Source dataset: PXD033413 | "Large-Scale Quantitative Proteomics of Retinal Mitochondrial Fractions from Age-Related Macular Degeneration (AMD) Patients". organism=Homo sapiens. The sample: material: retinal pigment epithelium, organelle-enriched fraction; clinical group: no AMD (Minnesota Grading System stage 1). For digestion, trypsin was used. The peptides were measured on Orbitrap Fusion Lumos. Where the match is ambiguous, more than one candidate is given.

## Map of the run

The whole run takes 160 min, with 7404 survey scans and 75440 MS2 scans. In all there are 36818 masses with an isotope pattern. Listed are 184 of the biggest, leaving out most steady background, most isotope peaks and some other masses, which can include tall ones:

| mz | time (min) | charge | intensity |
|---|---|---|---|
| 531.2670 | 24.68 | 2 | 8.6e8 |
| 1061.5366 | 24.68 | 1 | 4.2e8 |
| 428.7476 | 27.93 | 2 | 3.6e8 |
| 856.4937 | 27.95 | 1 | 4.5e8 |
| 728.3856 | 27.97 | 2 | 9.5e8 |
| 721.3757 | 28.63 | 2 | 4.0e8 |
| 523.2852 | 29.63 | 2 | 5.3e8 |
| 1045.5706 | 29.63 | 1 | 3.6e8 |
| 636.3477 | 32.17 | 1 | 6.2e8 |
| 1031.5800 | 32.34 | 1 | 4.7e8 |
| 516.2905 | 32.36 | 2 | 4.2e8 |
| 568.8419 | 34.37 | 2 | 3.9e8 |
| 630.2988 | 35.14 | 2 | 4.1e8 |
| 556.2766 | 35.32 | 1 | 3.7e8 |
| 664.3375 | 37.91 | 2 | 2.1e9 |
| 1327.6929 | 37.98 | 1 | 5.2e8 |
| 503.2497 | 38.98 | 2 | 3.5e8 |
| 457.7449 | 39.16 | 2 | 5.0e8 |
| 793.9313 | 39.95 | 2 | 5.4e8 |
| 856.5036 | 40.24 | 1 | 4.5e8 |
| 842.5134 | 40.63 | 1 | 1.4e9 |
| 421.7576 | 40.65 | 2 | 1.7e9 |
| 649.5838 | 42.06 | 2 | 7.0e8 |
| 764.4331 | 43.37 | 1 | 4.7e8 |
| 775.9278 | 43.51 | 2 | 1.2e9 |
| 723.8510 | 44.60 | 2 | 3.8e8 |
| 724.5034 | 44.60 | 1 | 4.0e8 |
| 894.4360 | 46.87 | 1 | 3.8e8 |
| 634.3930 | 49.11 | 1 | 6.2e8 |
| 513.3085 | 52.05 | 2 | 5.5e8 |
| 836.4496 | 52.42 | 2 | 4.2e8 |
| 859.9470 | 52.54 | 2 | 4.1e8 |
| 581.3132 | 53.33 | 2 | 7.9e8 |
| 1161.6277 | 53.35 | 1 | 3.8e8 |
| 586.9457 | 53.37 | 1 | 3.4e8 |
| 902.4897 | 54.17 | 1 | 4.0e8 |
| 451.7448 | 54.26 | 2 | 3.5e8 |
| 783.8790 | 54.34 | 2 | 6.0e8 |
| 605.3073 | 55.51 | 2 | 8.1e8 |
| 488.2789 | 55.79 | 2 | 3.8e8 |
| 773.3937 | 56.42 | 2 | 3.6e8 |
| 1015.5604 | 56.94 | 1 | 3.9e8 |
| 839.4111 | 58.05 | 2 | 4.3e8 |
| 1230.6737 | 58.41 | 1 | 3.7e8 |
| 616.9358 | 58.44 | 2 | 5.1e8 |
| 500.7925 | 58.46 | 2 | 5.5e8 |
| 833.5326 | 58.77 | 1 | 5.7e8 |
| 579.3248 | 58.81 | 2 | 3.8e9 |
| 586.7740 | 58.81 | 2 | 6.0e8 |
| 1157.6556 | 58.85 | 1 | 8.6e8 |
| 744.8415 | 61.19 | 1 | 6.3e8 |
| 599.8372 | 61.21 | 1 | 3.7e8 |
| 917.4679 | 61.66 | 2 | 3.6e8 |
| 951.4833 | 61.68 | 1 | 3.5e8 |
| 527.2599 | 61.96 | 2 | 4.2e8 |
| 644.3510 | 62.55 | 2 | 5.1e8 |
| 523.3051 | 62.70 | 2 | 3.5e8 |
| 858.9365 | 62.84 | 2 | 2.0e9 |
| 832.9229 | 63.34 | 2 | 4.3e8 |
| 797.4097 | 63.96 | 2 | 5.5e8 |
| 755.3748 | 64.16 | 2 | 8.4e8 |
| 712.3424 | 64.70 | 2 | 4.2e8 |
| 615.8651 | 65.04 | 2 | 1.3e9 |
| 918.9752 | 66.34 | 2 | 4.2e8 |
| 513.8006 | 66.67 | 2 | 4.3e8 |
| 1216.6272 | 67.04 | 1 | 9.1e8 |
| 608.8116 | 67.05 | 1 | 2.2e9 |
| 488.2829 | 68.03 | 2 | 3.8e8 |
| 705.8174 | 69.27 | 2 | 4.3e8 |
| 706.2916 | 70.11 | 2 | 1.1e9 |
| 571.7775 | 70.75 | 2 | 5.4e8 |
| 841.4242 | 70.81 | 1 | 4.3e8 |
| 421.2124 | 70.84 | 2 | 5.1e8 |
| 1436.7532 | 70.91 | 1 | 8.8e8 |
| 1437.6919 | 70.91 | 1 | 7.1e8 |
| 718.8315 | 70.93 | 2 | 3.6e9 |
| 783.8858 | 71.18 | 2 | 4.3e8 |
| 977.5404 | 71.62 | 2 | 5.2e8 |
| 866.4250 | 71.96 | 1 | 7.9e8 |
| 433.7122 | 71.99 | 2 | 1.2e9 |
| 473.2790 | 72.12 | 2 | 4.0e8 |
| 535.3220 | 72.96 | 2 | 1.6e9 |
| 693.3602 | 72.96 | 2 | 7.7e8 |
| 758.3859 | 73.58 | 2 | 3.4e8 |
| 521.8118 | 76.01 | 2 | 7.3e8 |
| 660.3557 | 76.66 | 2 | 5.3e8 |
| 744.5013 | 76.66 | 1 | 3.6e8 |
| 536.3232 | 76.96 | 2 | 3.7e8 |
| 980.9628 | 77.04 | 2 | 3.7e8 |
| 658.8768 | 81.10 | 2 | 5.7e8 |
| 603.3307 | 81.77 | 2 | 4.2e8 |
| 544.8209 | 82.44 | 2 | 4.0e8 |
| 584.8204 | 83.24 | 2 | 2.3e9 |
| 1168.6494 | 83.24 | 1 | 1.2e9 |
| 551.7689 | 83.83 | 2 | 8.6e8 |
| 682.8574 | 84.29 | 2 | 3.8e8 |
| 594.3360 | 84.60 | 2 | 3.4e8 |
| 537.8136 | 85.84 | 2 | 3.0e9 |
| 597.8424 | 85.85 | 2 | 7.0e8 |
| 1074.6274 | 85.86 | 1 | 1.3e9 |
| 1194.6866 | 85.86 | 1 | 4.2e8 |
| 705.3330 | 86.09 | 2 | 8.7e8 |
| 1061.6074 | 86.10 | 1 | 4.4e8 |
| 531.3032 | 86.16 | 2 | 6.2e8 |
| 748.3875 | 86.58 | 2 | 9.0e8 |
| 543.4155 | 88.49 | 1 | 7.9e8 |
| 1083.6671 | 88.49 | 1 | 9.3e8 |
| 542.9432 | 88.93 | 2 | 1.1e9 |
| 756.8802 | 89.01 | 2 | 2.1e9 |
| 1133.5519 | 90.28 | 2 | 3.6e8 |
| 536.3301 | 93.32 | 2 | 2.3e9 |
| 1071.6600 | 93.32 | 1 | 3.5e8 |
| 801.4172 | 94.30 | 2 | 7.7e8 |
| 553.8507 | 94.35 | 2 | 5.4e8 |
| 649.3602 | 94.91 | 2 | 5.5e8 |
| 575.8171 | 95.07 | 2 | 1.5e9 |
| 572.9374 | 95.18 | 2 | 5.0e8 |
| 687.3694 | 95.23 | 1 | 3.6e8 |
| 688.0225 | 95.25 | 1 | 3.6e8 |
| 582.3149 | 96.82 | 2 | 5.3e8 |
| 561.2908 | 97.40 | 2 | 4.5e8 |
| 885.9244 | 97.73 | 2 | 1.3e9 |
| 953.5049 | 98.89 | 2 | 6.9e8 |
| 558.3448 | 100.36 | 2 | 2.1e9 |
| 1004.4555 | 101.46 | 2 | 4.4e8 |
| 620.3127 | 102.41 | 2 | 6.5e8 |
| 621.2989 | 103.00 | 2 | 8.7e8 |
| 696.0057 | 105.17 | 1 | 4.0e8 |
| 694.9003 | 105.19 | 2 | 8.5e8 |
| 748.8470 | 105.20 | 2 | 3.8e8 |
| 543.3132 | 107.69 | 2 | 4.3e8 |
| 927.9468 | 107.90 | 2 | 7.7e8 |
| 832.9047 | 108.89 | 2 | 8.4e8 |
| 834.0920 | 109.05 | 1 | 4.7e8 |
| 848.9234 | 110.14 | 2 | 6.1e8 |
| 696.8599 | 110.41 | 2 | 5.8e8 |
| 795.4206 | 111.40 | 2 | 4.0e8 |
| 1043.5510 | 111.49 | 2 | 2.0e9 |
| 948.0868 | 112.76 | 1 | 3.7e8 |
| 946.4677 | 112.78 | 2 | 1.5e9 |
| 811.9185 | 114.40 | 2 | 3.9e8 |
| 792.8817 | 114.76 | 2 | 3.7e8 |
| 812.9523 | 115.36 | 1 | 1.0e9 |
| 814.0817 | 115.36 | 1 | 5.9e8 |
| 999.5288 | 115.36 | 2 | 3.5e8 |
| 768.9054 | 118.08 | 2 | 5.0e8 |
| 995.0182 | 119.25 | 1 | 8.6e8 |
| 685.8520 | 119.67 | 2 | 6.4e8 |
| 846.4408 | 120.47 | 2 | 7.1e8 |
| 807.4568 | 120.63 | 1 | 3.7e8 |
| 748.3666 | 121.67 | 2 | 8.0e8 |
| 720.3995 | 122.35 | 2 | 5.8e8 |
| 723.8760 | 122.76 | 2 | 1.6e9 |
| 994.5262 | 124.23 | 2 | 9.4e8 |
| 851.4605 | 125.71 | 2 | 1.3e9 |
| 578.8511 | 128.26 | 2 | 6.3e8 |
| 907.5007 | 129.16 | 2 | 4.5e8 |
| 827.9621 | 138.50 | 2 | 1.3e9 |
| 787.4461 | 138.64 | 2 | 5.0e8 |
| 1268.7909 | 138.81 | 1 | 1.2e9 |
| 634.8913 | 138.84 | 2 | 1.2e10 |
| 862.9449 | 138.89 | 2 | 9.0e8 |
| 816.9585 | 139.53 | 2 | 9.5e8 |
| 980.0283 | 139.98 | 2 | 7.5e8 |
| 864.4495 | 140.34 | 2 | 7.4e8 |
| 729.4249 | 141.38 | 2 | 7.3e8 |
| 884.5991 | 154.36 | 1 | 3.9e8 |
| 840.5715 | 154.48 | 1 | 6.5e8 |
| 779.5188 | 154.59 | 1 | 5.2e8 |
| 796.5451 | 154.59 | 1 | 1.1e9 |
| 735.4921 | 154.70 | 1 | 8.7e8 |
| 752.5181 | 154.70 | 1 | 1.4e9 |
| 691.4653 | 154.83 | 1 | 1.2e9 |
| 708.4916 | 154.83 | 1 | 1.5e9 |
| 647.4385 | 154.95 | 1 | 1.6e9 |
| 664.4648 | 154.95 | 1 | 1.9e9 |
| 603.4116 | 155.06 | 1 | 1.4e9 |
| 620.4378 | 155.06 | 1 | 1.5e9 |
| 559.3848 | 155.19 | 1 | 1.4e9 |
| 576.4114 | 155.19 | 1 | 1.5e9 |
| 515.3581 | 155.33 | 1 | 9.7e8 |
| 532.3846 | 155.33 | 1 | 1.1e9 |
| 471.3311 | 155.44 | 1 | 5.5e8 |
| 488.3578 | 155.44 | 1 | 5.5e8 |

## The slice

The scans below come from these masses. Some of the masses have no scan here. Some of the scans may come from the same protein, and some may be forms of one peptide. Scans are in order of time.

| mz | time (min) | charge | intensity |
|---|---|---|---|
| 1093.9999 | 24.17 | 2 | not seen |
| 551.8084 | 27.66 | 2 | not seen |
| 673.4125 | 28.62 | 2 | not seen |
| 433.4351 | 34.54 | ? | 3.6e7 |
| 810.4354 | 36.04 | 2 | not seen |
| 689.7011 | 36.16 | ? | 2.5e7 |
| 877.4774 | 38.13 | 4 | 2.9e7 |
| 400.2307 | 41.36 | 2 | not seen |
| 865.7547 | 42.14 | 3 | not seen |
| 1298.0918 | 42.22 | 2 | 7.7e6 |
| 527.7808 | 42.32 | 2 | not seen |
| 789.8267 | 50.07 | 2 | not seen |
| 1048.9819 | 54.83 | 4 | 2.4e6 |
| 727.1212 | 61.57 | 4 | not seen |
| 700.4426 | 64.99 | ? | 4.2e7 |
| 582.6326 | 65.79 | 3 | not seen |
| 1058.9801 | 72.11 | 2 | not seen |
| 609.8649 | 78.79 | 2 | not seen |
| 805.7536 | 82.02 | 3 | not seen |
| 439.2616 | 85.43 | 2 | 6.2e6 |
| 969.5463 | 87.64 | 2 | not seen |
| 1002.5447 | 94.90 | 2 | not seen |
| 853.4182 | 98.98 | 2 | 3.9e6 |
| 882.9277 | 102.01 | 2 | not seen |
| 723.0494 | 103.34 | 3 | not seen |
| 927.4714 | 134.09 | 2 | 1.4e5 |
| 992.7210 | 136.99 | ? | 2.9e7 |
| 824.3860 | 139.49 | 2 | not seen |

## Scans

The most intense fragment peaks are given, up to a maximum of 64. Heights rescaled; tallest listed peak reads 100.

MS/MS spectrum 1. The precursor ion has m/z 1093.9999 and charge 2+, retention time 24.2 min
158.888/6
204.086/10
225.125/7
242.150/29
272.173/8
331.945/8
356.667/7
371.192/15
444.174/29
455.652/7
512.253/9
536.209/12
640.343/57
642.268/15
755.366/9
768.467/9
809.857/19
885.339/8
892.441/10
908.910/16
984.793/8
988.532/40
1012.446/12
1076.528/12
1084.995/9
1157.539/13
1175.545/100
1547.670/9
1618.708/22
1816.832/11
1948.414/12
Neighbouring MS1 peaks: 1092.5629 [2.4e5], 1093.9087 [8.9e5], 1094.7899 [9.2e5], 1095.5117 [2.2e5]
Peak annotations: 225.125 b2-NH3, 242.150 b2, 371.192 b3, 444.174 internal PSSGD, 536.209 internal PGEHD, 640.343 y6, 755.366 y7, 809.857 y16²⁺, 908.910 y18²⁺, 1012.446 b10, 1084.995 p-H2O²⁺, 1157.539 y11-H2O, 1175.545 y11, 1547.670 b15, 1618.708 y16, 1816.832 y18
Ranked matches: {"LQEPTPSSGDPGEHDPASTHK": "90%"}
Protein: E3 ubiquitin/ISG15 ligase TRIM25 (TRIM25, Q14258)

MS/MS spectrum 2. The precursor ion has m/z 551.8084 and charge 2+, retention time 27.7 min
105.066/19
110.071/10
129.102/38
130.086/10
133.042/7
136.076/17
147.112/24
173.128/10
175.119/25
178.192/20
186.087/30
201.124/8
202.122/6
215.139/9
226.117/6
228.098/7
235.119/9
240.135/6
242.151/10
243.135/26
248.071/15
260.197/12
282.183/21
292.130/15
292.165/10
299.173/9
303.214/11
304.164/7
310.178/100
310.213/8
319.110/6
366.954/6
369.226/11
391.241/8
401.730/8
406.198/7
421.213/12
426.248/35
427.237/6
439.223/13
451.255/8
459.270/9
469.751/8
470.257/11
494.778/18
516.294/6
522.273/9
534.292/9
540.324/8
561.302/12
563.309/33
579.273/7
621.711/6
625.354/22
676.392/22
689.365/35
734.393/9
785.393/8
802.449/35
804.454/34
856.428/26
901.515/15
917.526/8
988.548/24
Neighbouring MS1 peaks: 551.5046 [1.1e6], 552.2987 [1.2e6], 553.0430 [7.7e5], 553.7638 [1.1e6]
Peak annotations: 110.071 immonium H, 175.119 y1, 186.087 b2, 299.173 b3, 369.226 y3, 426.248 y4, 427.237 b4, 459.270 y8²⁺, 516.294 y9²⁺, 540.324 b5, 563.309 y5, 676.392 y6, 734.393 b7, 804.454 y7, 917.526 y8
Ranked matches: {"ANIQLHGPPR": "99%"}
Protein: Basigin (BSG, P35613)

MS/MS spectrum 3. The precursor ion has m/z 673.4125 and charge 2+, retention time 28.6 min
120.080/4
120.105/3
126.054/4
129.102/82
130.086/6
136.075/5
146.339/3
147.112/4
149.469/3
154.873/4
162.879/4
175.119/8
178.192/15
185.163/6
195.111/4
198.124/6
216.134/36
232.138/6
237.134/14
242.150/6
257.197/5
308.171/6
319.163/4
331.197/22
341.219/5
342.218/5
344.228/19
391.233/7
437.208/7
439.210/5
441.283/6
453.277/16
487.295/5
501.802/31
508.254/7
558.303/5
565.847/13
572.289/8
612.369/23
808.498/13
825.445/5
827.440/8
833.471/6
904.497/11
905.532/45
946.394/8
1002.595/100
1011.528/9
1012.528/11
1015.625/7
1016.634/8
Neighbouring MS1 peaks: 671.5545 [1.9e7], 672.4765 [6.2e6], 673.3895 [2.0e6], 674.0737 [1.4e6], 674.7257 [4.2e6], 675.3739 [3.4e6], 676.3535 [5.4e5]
Peak annotations: 129.102 y1-H2O, 130.086 y1-NH3, 147.112 y1, 195.111 internal PP, 198.124 b2-H2O, 216.134 b2, 257.197 internal KK, 331.197 y3, 344.228 b3, 391.233 internal PPPV, 441.283 b4, 453.277 y9²⁺, 501.802 y10²⁺, 565.847 y11²⁺, 612.369 y6, 808.498 y8, 905.532 y9, 1002.595 y10, 1015.625 b10, 1016.634 b10 isotope
Ranked matches: {"SKKPPPVPALPSK": "99%"}
Protein: E3 ubiquitin/ISG15 ligase TRIM25 (TRIM25, Q14258)

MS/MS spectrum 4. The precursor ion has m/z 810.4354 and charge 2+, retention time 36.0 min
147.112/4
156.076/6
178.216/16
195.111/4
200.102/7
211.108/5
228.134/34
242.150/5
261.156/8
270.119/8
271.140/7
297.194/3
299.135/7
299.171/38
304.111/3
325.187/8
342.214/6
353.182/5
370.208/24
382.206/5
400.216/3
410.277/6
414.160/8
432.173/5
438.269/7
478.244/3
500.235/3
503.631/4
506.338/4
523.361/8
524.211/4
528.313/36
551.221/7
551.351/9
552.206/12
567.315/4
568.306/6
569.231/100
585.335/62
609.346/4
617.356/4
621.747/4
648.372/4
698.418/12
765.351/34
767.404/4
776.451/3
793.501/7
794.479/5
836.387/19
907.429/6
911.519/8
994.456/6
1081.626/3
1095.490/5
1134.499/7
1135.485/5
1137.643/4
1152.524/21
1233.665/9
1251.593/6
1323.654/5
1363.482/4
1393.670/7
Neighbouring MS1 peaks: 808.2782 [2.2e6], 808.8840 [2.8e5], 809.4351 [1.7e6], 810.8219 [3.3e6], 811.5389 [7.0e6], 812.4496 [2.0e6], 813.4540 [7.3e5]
Peak annotations: no assignments
Ranked matches: no reliable match
A peptide near this m/z would explain some peaks: VQAAVGTSAAPVPSDNH, 2+, precursor 810.90. Ions: 156.076 y1, 228.134 b2, 270.119 y2, 299.171 b3, 370.208 b4, 569.231 y5, 765.351 y7, 836.387 y8, 907.429 y9, 994.456 y10, 1152.524 y12, 1251.593 y13, 1393.670 y15

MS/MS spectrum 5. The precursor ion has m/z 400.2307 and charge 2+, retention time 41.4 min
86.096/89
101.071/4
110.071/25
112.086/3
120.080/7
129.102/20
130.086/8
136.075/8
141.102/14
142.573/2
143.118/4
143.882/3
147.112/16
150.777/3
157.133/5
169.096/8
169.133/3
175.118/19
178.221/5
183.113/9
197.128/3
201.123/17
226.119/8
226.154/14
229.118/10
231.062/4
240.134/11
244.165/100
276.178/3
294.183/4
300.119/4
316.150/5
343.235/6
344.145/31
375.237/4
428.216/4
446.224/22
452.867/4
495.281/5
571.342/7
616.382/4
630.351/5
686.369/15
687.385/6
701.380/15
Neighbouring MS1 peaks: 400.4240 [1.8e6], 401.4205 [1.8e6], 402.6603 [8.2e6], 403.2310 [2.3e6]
Peak annotations: 86.096 immonium L/I, 129.102 y1-H2O, 130.086 y1-NH3, 147.112 y1, 169.133 internal VP-CO, 197.128 internal VP, 201.123 a2, 226.154 y2-H2O, 229.118 b2, 231.062 internal DD, 244.165 y2, 316.150 a3, 343.235 y3, 344.145 b3, 571.342 y5, 686.369 y6
Ranked matches: {"LDDLVPK": "99%"}
Protein: Alpha-1,3/1,6-mannosyltransferase ALG2 (ALG2, Q9H553)

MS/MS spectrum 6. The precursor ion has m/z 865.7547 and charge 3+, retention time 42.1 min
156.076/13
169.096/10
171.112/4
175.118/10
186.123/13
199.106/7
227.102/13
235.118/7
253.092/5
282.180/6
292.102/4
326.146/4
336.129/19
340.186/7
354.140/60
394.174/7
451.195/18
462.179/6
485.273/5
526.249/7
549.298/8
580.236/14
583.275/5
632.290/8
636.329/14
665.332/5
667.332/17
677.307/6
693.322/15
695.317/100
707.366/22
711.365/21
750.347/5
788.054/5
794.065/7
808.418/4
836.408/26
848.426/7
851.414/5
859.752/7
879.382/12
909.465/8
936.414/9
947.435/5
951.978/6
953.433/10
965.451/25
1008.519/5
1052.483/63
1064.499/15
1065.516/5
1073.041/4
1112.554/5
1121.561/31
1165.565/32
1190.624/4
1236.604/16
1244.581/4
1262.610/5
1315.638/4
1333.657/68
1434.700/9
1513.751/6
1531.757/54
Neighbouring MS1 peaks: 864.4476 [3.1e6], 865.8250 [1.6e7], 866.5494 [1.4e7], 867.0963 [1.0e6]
Peak annotations: 169.096 internal PA, 171.112 internal IG, 175.118 y1, 186.123 internal GK, 199.106 internal PT, 227.102 internal PE, 235.118 internal HP, 253.092 internal DH, 282.180 internal PAL, 326.146 a3, 336.129 b3-H2O, 340.186 internal PEI, 354.140 b3, 451.195 b4, 526.249 internal PEIGE, 549.298 y5, 580.236 b5, 583.275 internal PEIGEG, 636.329 y6, 667.332 y13²⁺, 693.322 b6, 707.366 y7, 750.347 b7, 836.408 y8, 859.752 p-H2O³⁺, 879.382 b8, 936.414 b9, 947.435 y9-H2O, 951.978 y19²⁺, 965.451 y9, 1008.519 y20²⁺, 1052.483 y10, 1064.499 b10, 1073.041 y21²⁺, 1112.554 y22-H2O²⁺, 1121.561 y22²⁺, 1165.565 y11, 1236.604 y12, 1244.581 b12-H2O, 1262.610 b12, 1315.638 y13-H2O, 1333.657 y13, 1434.700 y14, 1513.751 y15-H2O, 1531.757 y15
Ranked matches: {"TDHPEIGEGKPTPALSEEASSSSIR": "99%"}
Protein: MICOS complex subunit MIC60 (IMMT, Q16891)

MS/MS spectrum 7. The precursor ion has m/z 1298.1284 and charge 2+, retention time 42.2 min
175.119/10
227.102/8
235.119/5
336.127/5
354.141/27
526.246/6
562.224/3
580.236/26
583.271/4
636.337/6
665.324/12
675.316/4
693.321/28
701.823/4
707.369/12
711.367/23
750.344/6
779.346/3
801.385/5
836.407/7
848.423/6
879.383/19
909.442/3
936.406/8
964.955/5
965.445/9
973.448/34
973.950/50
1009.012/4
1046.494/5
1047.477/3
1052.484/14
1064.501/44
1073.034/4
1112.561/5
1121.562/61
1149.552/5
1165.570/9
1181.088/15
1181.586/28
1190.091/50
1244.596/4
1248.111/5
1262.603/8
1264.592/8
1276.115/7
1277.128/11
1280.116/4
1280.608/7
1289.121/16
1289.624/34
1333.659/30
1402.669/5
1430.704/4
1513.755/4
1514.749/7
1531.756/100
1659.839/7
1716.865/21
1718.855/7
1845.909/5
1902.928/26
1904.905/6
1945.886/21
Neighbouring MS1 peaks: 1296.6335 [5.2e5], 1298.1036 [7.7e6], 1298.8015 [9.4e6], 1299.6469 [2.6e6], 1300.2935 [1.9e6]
The same neutral mass as scan 6, at another charge and at about the same time. The peaks in common include that scan's y8, y9, y10, y11, y13, y15, y21²⁺ and y22²⁺.
Peak annotations: 175.119 y1, 227.102 internal PE, 235.119 internal HP, 336.127 b3-H2O, 354.141 b3, 562.224 b5-H2O, 580.236 b5, 583.271 internal PEIGEG, 636.337 y6, 665.324 a6, 675.316 b6-H2O, 693.321 b6, 707.369 y7, 750.344 b7, 836.407 y8, 879.383 b8, 936.406 b9, 965.445 y9, 1046.494 b10-H2O, 1047.477 b10-NH3, 1052.484 y10, 1064.501 b10, 1073.034 y21²⁺, 1112.561 y22-H2O²⁺, 1121.562 y22²⁺, 1165.570 y11, 1181.088 y23-H2O²⁺, 1181.586 y23-NH3²⁺, 1190.091 y23²⁺, 1244.596 b12-H2O, 1262.603 b12, 1289.121 p-H2O²⁺, 1289.624 p-NH3²⁺, 1333.659 y13, 1430.704 b14, 1513.755 y15-H2O, 1514.749 y15-H2O isotope, 1531.756 y15, 1659.839 y16, 1716.865 y17, 1845.909 y18, 1902.928 y19
Ranked matches: {"TDHPEIGEGKPTPALSEEASSSSIR": "99%"}
Protein: MICOS complex subunit MIC60 (IMMT, Q16891)

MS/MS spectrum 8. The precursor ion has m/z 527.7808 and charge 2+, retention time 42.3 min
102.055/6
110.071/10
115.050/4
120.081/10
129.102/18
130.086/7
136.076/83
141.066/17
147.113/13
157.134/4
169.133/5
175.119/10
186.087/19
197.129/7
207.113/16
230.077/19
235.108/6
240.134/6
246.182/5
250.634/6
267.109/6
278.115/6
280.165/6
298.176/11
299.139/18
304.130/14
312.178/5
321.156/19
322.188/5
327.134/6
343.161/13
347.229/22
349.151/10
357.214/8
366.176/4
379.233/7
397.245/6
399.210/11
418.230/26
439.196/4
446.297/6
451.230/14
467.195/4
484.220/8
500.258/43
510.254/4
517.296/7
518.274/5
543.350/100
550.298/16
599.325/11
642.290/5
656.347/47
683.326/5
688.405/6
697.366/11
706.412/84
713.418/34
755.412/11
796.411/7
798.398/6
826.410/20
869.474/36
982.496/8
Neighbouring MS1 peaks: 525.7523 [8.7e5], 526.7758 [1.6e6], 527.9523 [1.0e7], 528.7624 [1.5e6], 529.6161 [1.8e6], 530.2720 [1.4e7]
Peak annotations: 115.050 b2, 129.102 y1-H2O, 130.086 y1-NH3, 136.076 immonium Y, 147.113 y1, 169.133 internal PV-CO, 186.087 b3, 197.129 internal PV, 207.113 internal AY-CO, 235.108 internal AY, 246.182 y2, 280.165 internal PVT-H2O, 298.176 internal PVT, 299.139 internal YY-CO, 321.156 a4, 327.134 internal YY, 347.229 y3, 349.151 b4, 397.245 internal PVTV, 446.297 y4, 543.350 y5, 688.405 y6-H2O, 706.412 y6, 869.474 y7
Ranked matches: {"GGAYYPVTVK": "99%"}
Protein: Methylcrotonoyl-CoA carboxylase beta chain, mitochondrial (MCCC2, Q9HCC0)

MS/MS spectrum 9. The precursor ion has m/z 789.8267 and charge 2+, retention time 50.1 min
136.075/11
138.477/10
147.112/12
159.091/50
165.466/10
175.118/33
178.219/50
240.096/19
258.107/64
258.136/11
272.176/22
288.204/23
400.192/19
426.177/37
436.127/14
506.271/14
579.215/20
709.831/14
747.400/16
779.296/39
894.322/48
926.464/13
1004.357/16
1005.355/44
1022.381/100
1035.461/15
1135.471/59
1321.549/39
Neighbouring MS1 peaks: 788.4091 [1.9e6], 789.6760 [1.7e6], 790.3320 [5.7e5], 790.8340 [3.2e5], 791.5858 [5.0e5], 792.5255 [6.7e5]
Peak annotations: 159.091 immonium W, 175.118 y1, 240.096 b2-H2O, 258.107 b2, 426.177 b3-H2O, 579.215 y4, 779.296 y6, 894.322 y7, 1005.355 y8-NH3, 1022.381 y8, 1135.471 y9, 1321.549 y10
Ranked matches: {"EQWIQDAEEC[+57.0215]DR": "99%"}
Protein: Pre-mRNA-processing factor 6 (PRPF6, O94906)

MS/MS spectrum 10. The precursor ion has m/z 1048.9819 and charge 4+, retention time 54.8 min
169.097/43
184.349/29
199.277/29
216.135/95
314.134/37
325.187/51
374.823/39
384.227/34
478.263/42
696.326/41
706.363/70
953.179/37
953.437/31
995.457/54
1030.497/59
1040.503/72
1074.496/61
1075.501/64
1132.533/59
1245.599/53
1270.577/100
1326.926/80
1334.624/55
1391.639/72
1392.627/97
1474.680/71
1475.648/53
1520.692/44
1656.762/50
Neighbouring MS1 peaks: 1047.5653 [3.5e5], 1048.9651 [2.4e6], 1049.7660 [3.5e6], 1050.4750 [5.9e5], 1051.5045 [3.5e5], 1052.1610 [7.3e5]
Peak annotations: 169.097 internal PA, 216.135 b2, 314.134 internal PSE, 384.227 b4, 696.326 y12²⁺, 1040.503 b30³⁺, 1074.496 y9, 1075.501 b11, 1132.533 b12, 1245.599 b13, 1270.577 y35³⁺, 1334.624 y11, 1391.639 y12, 1392.627 b27-H2O²⁺, 1474.680 y26²⁺, 1520.692 y13
Ranked matches: {"SKPAPSESAGYGIPLKDGDEKTDEEAEGPYSDNEMLTHK": "60%"}
Protein: Receptor expression-enhancing protein 3 (REEP3, Q6NUK4), if the peptide is right

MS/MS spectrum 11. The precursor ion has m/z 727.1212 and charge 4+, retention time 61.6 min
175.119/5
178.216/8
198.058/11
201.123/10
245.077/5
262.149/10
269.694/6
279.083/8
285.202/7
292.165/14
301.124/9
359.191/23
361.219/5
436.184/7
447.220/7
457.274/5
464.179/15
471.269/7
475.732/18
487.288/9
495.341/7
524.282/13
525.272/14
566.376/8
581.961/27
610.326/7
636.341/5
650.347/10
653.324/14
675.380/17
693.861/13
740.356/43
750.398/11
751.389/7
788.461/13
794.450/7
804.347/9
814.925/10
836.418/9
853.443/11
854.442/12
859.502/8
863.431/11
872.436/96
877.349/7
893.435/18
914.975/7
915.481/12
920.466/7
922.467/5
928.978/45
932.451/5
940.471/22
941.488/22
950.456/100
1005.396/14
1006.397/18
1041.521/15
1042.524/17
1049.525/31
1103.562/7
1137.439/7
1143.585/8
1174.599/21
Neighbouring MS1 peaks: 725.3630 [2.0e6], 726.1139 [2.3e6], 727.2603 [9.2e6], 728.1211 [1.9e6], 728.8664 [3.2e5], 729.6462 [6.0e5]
Peak annotations: 245.077 internal ED, 285.202 b2, 292.165 internal YK, 359.191 y3, 447.220 y8²⁺, 471.269 b10²⁺, 475.732 y9²⁺, 487.288 y4, 495.341 b4, 525.272 y10²⁺, 566.376 b5, 581.961 b17³⁺, 636.341 b13²⁺, 650.347 y5, 693.861 b14²⁺, 750.398 b15²⁺, 751.389 y14-H2O²⁺, 794.450 b9, 814.925 b16²⁺, 836.418 y7, 863.431 b17-H2O²⁺, 872.436 b17²⁺, 893.435 y8, 920.466 b27³⁺, 928.978 b18²⁺, 932.451 y9-H2O, 950.456 y9, 1049.525 y10, 1143.585 b12
Ranked matches: {"RKPIAGGGGFSDKDLEDIVGGGEYKPDK": "99%"}
Protein: CD99 antigen-like protein 2 (CD99L2, Q8TCZ2)

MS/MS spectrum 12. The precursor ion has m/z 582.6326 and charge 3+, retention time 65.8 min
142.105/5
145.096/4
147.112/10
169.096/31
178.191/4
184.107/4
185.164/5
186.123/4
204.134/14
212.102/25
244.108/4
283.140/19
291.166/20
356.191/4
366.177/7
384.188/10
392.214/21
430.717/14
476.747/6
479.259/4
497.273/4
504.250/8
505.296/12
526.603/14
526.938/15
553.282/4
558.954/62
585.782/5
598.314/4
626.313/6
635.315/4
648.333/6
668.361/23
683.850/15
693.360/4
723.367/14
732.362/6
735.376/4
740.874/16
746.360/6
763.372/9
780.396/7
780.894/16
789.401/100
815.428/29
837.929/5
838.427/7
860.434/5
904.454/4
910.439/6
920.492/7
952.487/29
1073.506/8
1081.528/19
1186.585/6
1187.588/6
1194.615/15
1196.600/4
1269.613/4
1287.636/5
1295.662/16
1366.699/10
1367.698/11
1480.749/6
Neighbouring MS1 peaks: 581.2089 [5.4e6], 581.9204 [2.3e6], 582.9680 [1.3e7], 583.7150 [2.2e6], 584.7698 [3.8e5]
Peak annotations: 147.112 y1, 169.096 b2, 184.107 internal PN-CO, 186.123 y2-H2O, 204.134 y2, 212.102 internal PN, 283.140 internal PNA, 291.166 y3, 384.188 internal PNAT, 392.214 y4, 476.747 y8²⁺, 497.273 internal PNATL, 505.296 y5, 526.603 y14³⁺, 526.938 y14³⁺ isotope, 558.954 y15³⁺, 626.313 internal PNATLE, 648.333 y11²⁺, 668.361 y6, 683.850 y12²⁺, 732.362 y13-NH3²⁺, 740.874 y13²⁺, 763.372 b14-NH3²⁺, 780.396 y14-H2O²⁺, 780.894 y14-NH3²⁺, 789.401 y14²⁺, 815.428 y7, 837.929 y15²⁺, 838.427 y15²⁺ isotope, 952.487 y8, 1081.528 y9, 1194.615 y10, 1295.662 y11, 1366.699 y12, 1367.698 y12 isotope, 1480.749 y13
Ranked matches: {"APPNATLEHFYLTSGK": "99%"}
Protein: Ceramide synthase 2 (CERS2, Q96G23)

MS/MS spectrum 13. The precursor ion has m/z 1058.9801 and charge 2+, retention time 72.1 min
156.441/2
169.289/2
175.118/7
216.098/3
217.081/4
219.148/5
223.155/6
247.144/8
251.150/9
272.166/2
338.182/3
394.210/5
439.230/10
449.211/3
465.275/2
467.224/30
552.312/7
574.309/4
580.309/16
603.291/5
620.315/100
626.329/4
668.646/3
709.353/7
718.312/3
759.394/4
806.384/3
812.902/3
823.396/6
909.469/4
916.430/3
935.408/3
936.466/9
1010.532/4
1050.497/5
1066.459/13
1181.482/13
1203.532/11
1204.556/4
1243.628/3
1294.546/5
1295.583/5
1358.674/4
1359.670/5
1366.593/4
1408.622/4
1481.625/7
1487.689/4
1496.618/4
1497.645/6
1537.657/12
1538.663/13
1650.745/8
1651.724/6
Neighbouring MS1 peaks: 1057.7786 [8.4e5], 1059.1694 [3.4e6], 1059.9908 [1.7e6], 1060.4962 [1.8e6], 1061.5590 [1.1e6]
Peak annotations: 175.118 y1, 217.081 b2, 223.155 internal LH-CO, 251.150 internal LH, 338.182 y2, 439.230 a4, 449.211 b4-H2O, 467.224 b4, 552.312 a5, 580.309 b5, 603.291 y5-NH3, 620.315 y5, 709.353 b6, 718.312 y6-NH3, 806.384 y7, 823.396 b7, 935.408 y8, 936.466 b8, 1066.459 y9, 1181.482 y10, 1294.546 b11-NH3, 1408.622 y12, 1497.645 b13, 1537.657 y13, 1538.663 y13 isotope, 1650.745 y14, 1651.724 b15
Ranked matches: {"SELHIENLN[+0.9840]MEADPGQYR": "99%"}
Protein: Basigin (BSG, P35613)

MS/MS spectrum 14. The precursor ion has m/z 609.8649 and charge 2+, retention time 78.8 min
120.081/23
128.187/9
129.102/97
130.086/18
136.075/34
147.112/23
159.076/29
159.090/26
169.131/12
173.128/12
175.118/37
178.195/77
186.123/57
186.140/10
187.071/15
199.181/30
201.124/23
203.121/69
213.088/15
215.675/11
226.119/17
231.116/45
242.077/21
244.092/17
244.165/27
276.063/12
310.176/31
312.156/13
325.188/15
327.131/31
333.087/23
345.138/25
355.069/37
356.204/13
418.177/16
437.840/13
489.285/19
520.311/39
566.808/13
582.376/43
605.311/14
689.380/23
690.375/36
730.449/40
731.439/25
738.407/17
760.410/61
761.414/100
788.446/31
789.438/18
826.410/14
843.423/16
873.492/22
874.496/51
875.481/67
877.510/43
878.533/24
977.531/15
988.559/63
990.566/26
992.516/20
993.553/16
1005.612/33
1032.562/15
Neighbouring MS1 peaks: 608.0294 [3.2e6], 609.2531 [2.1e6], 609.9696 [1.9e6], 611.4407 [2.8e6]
Peak annotations: 120.081 immonium F, 129.102 y1-H2O, 130.086 y1-NH3, 136.075 immonium Y, 147.112 y1, 186.123 a2, 310.176 y2, 325.188 b3-NH3, 489.285 b4, 520.311 y4, 730.449 y6, 877.510 y7, 1005.612 y8
Ranked matches: {"NVKFPLPIYK": "99%"}
Protein: Solute carrier family 23 member 2 (SLC23A2, Q9UGH3)

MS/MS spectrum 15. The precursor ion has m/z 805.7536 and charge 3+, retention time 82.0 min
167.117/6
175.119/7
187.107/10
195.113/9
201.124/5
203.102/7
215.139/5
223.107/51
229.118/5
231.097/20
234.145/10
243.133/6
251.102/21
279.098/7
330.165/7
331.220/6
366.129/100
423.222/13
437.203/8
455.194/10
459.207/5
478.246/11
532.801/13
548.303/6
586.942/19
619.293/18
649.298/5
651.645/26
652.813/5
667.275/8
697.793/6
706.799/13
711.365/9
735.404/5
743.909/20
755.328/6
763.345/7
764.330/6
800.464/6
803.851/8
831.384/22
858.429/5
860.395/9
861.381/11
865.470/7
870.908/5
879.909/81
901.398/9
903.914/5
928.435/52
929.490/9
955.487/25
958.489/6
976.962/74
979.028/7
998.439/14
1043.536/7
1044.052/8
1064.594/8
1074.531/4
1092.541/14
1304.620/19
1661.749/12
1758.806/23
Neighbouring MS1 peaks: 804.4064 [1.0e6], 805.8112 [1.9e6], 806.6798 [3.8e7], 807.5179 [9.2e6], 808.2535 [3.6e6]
Peak annotations: 175.119 y1, 203.102 a2, 231.097 b2, 330.165 b3, 331.220 y2, 459.207 b4, 532.801 y9²⁺, 743.909 y13²⁺, 929.490 y16²⁺, 979.028 y17²⁺, 1064.594 y9
Ranked matches: {"TEVEVEELPPIDHGIPITDRR": "90%"}
Protein: Protein IMPACT (IMPACT, Q9P2X3)
Another precursor seems to contribute: SYDVPPPPMEPDHPFYSNISK, 3+, precursor 806.37. Ions: 234.145 y2, 251.102 b2, 366.129 b3, 548.303 y5, 711.365 y6, 858.429 y7, 955.487 y8, 1092.541 y9, 1304.620 y11, 1661.749 y14, 1758.806 y15

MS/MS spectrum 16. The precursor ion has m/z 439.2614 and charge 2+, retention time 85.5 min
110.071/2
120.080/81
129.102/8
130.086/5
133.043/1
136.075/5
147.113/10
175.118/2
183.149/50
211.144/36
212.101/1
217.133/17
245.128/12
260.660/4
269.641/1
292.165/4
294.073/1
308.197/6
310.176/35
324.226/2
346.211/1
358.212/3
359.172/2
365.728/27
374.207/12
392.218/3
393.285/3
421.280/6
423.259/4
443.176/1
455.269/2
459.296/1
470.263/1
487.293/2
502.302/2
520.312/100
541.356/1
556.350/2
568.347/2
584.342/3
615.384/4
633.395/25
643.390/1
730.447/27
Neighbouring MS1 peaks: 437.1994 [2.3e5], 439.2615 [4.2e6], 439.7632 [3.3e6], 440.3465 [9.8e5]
Against scan 14, this peptide measures about 341.21 Da lighter. The peaks in common include scan 14's y1, y2, y4 and y6.
Peak annotations: 120.080 immonium F, 129.102 y1-H2O, 130.086 y1-NH3, 136.075 immonium Y, 147.113 y1, 183.149 internal PL-CO, 211.144 internal PL, 217.133 a2, 245.128 b2, 260.660 y4²⁺, 292.165 y2-H2O, 308.197 internal PLP, 310.176 y2, 324.226 internal LPI, 358.212 b3, 365.728 y6²⁺, 374.207 internal PIY, 421.280 internal PLPI, 423.259 y3, 455.269 b4, 487.293 internal LPIY, 502.302 y4-H2O, 520.312 y4, 568.347 b5, 584.342 internal PLPIY, 633.395 y5, 730.447 y6
Ranked matches: {"FPLPIYK": "99%"}
Protein: Solute carrier family 23 member 2 (SLC23A2, Q9UGH3)

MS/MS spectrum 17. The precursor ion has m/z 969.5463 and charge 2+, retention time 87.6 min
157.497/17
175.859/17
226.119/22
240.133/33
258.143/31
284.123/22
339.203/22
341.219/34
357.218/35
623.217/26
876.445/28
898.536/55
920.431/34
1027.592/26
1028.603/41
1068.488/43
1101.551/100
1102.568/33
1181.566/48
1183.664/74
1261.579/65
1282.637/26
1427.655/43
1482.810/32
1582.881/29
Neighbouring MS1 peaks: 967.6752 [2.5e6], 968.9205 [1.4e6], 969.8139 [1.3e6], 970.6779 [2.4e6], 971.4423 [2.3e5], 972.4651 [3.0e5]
Peak annotations: 240.133 b2-H2O, 258.143 b2, 339.203 b3-H2O, 341.219 internal LVQ, 357.218 b3, 898.536 y8, 1183.664 y11, 1482.810 y14
Ranked matches: {"EKVVAEVGDIPTVLVQNK": "90%"}
Protein: Ras-related protein Rab-23 (RAB23, Q9ULC3)

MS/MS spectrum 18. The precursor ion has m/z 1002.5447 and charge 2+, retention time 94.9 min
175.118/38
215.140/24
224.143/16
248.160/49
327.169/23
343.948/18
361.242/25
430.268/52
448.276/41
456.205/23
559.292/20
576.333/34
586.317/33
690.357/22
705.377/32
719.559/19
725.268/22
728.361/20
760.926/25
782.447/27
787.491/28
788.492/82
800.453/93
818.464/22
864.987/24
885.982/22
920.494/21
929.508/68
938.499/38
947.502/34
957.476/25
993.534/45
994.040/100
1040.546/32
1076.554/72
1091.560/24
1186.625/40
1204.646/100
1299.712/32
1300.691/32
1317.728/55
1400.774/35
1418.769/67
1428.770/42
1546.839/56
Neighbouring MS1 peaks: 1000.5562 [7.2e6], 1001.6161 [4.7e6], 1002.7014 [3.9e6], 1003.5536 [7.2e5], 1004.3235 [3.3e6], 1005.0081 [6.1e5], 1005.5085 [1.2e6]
Peak annotations: 215.140 internal TL, 248.160 y2, 327.169 b3-H2O, 361.242 y3, 430.268 y4-H2O, 448.276 y4, 576.333 y5, 586.317 b5, 705.377 y6, 782.447 b7-H2O, 800.453 b7, 818.464 y7, 885.982 y15-H2O²⁺, 920.494 b16-H2O²⁺, 929.508 b16²⁺, 938.499 y16²⁺, 947.502 y8, 993.534 p-H2O²⁺, 994.040 p-NH3²⁺, 1040.546 b9-NH3, 1076.554 y9, 1186.625 b10, 1204.646 y10, 1299.712 b11, 1300.691 y11-NH3, 1317.728 y11, 1400.774 y12-H2O, 1418.769 y12, 1428.770 b12, 1546.839 y13
Ranked matches: {"KSEIQTLKEEIEQSLTK": "99%"}
Protein: E3 ubiquitin/ISG15 ligase TRIM25 (TRIM25, Q14258)

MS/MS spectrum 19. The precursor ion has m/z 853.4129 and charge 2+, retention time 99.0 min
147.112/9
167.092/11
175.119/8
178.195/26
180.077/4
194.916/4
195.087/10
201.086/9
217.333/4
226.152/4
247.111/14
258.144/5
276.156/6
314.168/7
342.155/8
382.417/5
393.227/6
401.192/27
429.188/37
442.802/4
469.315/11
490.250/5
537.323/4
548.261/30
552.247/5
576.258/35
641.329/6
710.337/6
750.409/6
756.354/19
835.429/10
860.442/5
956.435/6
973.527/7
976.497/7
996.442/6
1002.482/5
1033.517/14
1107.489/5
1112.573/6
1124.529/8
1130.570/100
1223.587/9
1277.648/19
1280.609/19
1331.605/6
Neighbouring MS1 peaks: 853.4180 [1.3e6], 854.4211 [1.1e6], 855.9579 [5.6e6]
Peak annotations: 147.112 y1, 167.092 internal GH-CO, 195.087 internal GH, 258.144 y2-H2O, 276.156 y2, 342.155 internal FGH, 401.192 a4, 429.188 b4, 490.250 y4, 548.261 a5, 552.247 b10²⁺, 576.258 b5, 641.329 internal PGPEFL, 750.409 y6, 956.435 b9, 976.497 y8, 1033.517 y9, 1112.573 y10-H2O, 1130.570 y10, 1277.648 y11, 1331.605 b12
Ranked matches: {"SFGHFPGPEFLDVEK": "99%"}
Protein: Rho GTPase-activating protein 12 (ARHGAP12, Q8IWW6)

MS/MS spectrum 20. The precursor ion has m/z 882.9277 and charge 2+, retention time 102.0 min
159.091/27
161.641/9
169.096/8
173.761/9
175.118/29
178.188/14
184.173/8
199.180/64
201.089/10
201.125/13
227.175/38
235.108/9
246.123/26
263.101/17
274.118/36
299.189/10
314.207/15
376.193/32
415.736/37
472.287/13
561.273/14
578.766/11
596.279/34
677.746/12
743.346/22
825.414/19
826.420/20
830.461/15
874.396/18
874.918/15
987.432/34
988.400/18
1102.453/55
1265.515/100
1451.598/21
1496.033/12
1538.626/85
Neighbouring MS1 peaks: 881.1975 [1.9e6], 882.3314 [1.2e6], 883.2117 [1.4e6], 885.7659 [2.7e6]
Peak annotations: 175.118 y1, 235.108 a2, 263.101 b2, 376.193 b3, 415.736 y7²⁺, 561.273 y5, 825.414 y14²⁺, 830.461 y7
Ranked matches: {"DFLQAMNDIRPSAMR": "90%"}
Protein: ATPase family gene 2 protein homolog A (AFG2A, Q8NB90)

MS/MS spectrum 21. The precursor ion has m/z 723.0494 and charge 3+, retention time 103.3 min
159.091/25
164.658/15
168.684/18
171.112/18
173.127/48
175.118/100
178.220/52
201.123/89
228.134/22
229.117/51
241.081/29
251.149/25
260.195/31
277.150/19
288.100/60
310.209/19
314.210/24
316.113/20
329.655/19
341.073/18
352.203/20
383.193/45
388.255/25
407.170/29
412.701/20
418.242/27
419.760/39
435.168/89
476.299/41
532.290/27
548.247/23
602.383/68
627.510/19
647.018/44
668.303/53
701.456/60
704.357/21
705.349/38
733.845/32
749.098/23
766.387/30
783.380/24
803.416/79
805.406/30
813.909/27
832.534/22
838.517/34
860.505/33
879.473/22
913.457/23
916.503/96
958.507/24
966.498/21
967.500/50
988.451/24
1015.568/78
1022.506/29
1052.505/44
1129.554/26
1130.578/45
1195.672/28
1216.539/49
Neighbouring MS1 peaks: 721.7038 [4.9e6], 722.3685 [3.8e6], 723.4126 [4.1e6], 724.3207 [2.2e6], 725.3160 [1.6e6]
Peak annotations: 159.091 immonium W, 201.123 a2, 229.117 b2, 260.195 y2, 314.210 a3, 388.255 y4, 419.760 y8²⁺, 476.299 y9²⁺, 602.383 y6, 701.456 y7, 733.845 b12²⁺, 783.380 b13²⁺, 838.517 y8, 1195.672 y11, 1216.539 b10
Ranked matches: {"LDLNDSKWEDIHVITGALK": "90%"}
Protein: Rho GTPase-activating protein 12 (ARHGAP12, Q8IWW6)

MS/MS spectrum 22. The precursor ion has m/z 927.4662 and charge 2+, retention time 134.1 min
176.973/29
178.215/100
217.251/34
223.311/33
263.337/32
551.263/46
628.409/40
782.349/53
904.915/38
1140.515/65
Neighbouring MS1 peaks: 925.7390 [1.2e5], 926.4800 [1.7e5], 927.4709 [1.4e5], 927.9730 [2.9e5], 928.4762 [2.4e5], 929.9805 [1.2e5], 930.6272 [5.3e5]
Peak annotations: 551.263 y4, 782.349 y7, 1140.515 y10
Ranked matches: {"ALTPAFLVC[+57.0215]VGSSPFC[+57.0215]K": "60%"}
Protein: Tetratricopeptide repeat protein 4 (TTC4, O95801), if the peptide is right

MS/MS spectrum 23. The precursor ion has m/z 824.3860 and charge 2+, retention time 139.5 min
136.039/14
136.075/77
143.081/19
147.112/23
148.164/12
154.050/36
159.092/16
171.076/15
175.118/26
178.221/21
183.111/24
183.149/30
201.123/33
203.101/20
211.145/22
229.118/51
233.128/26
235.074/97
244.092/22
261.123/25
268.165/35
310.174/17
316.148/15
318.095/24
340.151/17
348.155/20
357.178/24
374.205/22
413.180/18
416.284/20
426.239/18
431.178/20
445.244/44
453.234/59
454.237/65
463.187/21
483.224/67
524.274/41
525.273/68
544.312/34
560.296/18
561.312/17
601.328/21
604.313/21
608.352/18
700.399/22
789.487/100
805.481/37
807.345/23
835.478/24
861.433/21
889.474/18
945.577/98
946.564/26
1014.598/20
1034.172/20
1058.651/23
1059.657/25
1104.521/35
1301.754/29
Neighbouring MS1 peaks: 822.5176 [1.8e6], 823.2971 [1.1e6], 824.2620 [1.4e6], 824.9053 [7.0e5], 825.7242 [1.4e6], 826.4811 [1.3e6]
Peak annotations: 136.075 immonium Y, 147.112 y1, 159.092 immonium W, 201.123 a2, 229.118 b2, 310.174 y2, 316.148 b3, 431.178 b4, 604.313 y4, 861.433 y6, 1104.521 y9
Ranked matches: {"IDSDLGDAWAFFYK": "99%"}
Protein: Pre-mRNA-processing factor 6 (PRPF6, O94906)

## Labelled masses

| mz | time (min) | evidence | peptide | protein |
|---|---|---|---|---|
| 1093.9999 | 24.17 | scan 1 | LQEPTPSSGDPGEHDPASTHK | TRIM25 |
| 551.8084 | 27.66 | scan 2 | ANIQLHGPPR | BSG |
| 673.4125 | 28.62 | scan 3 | SKKPPPVPALPSK | TRIM25 |
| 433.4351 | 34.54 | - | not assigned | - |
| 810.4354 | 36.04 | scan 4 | not assigned | - |
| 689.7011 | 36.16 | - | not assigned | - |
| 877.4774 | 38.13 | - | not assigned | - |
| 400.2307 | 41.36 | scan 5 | LDDLVPK | ALG2 |
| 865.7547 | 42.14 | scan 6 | TDHPEIGEGKPTPALSEEASSSSIR | IMMT |
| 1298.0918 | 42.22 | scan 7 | TDHPEIGEGKPTPALSEEASSSSIR | IMMT |
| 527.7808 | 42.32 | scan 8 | GGAYYPVTVK | MCCC2 |
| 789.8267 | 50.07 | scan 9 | EQWIQDAEEC[+57.0215]DR | PRPF6 |
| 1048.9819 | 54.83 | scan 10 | SKPAPSESAGYGIPLKDGDEKTDEEAEGPYSDNEMLTHK (uncertain) | REEP3, if the peptide is right |
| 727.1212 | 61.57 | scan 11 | RKPIAGGGGFSDKDLEDIVGGGEYKPDK | CD99L2 |
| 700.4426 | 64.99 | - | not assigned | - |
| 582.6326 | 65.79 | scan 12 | APPNATLEHFYLTSGK | CERS2 |
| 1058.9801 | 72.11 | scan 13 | SELHIENLN[+0.9840]MEADPGQYR | BSG |
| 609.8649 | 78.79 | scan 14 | NVKFPLPIYK | SLC23A2 |
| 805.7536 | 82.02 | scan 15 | TEVEVEELPPIDHGIPITDRR | IMPACT |
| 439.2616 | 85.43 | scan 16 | FPLPIYK | SLC23A2 |
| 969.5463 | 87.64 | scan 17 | EKVVAEVGDIPTVLVQNK | RAB23 |
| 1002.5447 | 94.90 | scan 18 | KSEIQTLKEEIEQSLTK | TRIM25 |
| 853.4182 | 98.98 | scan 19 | SFGHFPGPEFLDVEK | ARHGAP12 |
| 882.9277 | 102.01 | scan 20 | DFLQAMNDIRPSAMR | AFG2A |
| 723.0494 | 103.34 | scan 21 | LDLNDSKWEDIHVITGALK | ARHGAP12 |
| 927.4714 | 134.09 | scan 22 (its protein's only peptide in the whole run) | ALTPAFLVC[+57.0215]VGSSPFC[+57.0215]K (uncertain) | TTC4, if the peptide is right (rests on one peptide) |
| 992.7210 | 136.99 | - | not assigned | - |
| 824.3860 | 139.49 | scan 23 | IDSDLGDAWAFFYK | PRPF6 |

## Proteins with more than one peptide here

- Scans 1, 3 and 18: 3 peptides of E3 ubiquitin/ISG15 ligase TRIM25 (TRIM25, Q14258). These scans cover residues 285-301, 355-375 and 390-402 of its 630 residues.
- Scans 2 and 13: 2 peptides of Basigin (BSG, P35613). These scans cover residues 213-222 and 283-300 of its 385 residues.
- Scans 9 and 23: 2 peptides of Pre-mRNA-processing factor 6 (PRPF6, O94906). These scans cover residues 504-515 and 870-883 of its 941 residues.
- Scans 14 and 16: 2 peptides of Solute carrier family 23 member 2 (SLC23A2, Q9UGH3). These scans cover residues 289-298 of its 650 residues.
- Scans 19 and 21: 2 peptides of Rho GTPase-activating protein 12 (ARHGAP12, Q8IWW6). These scans cover residues 176-190 and 713-731 of its 846 residues.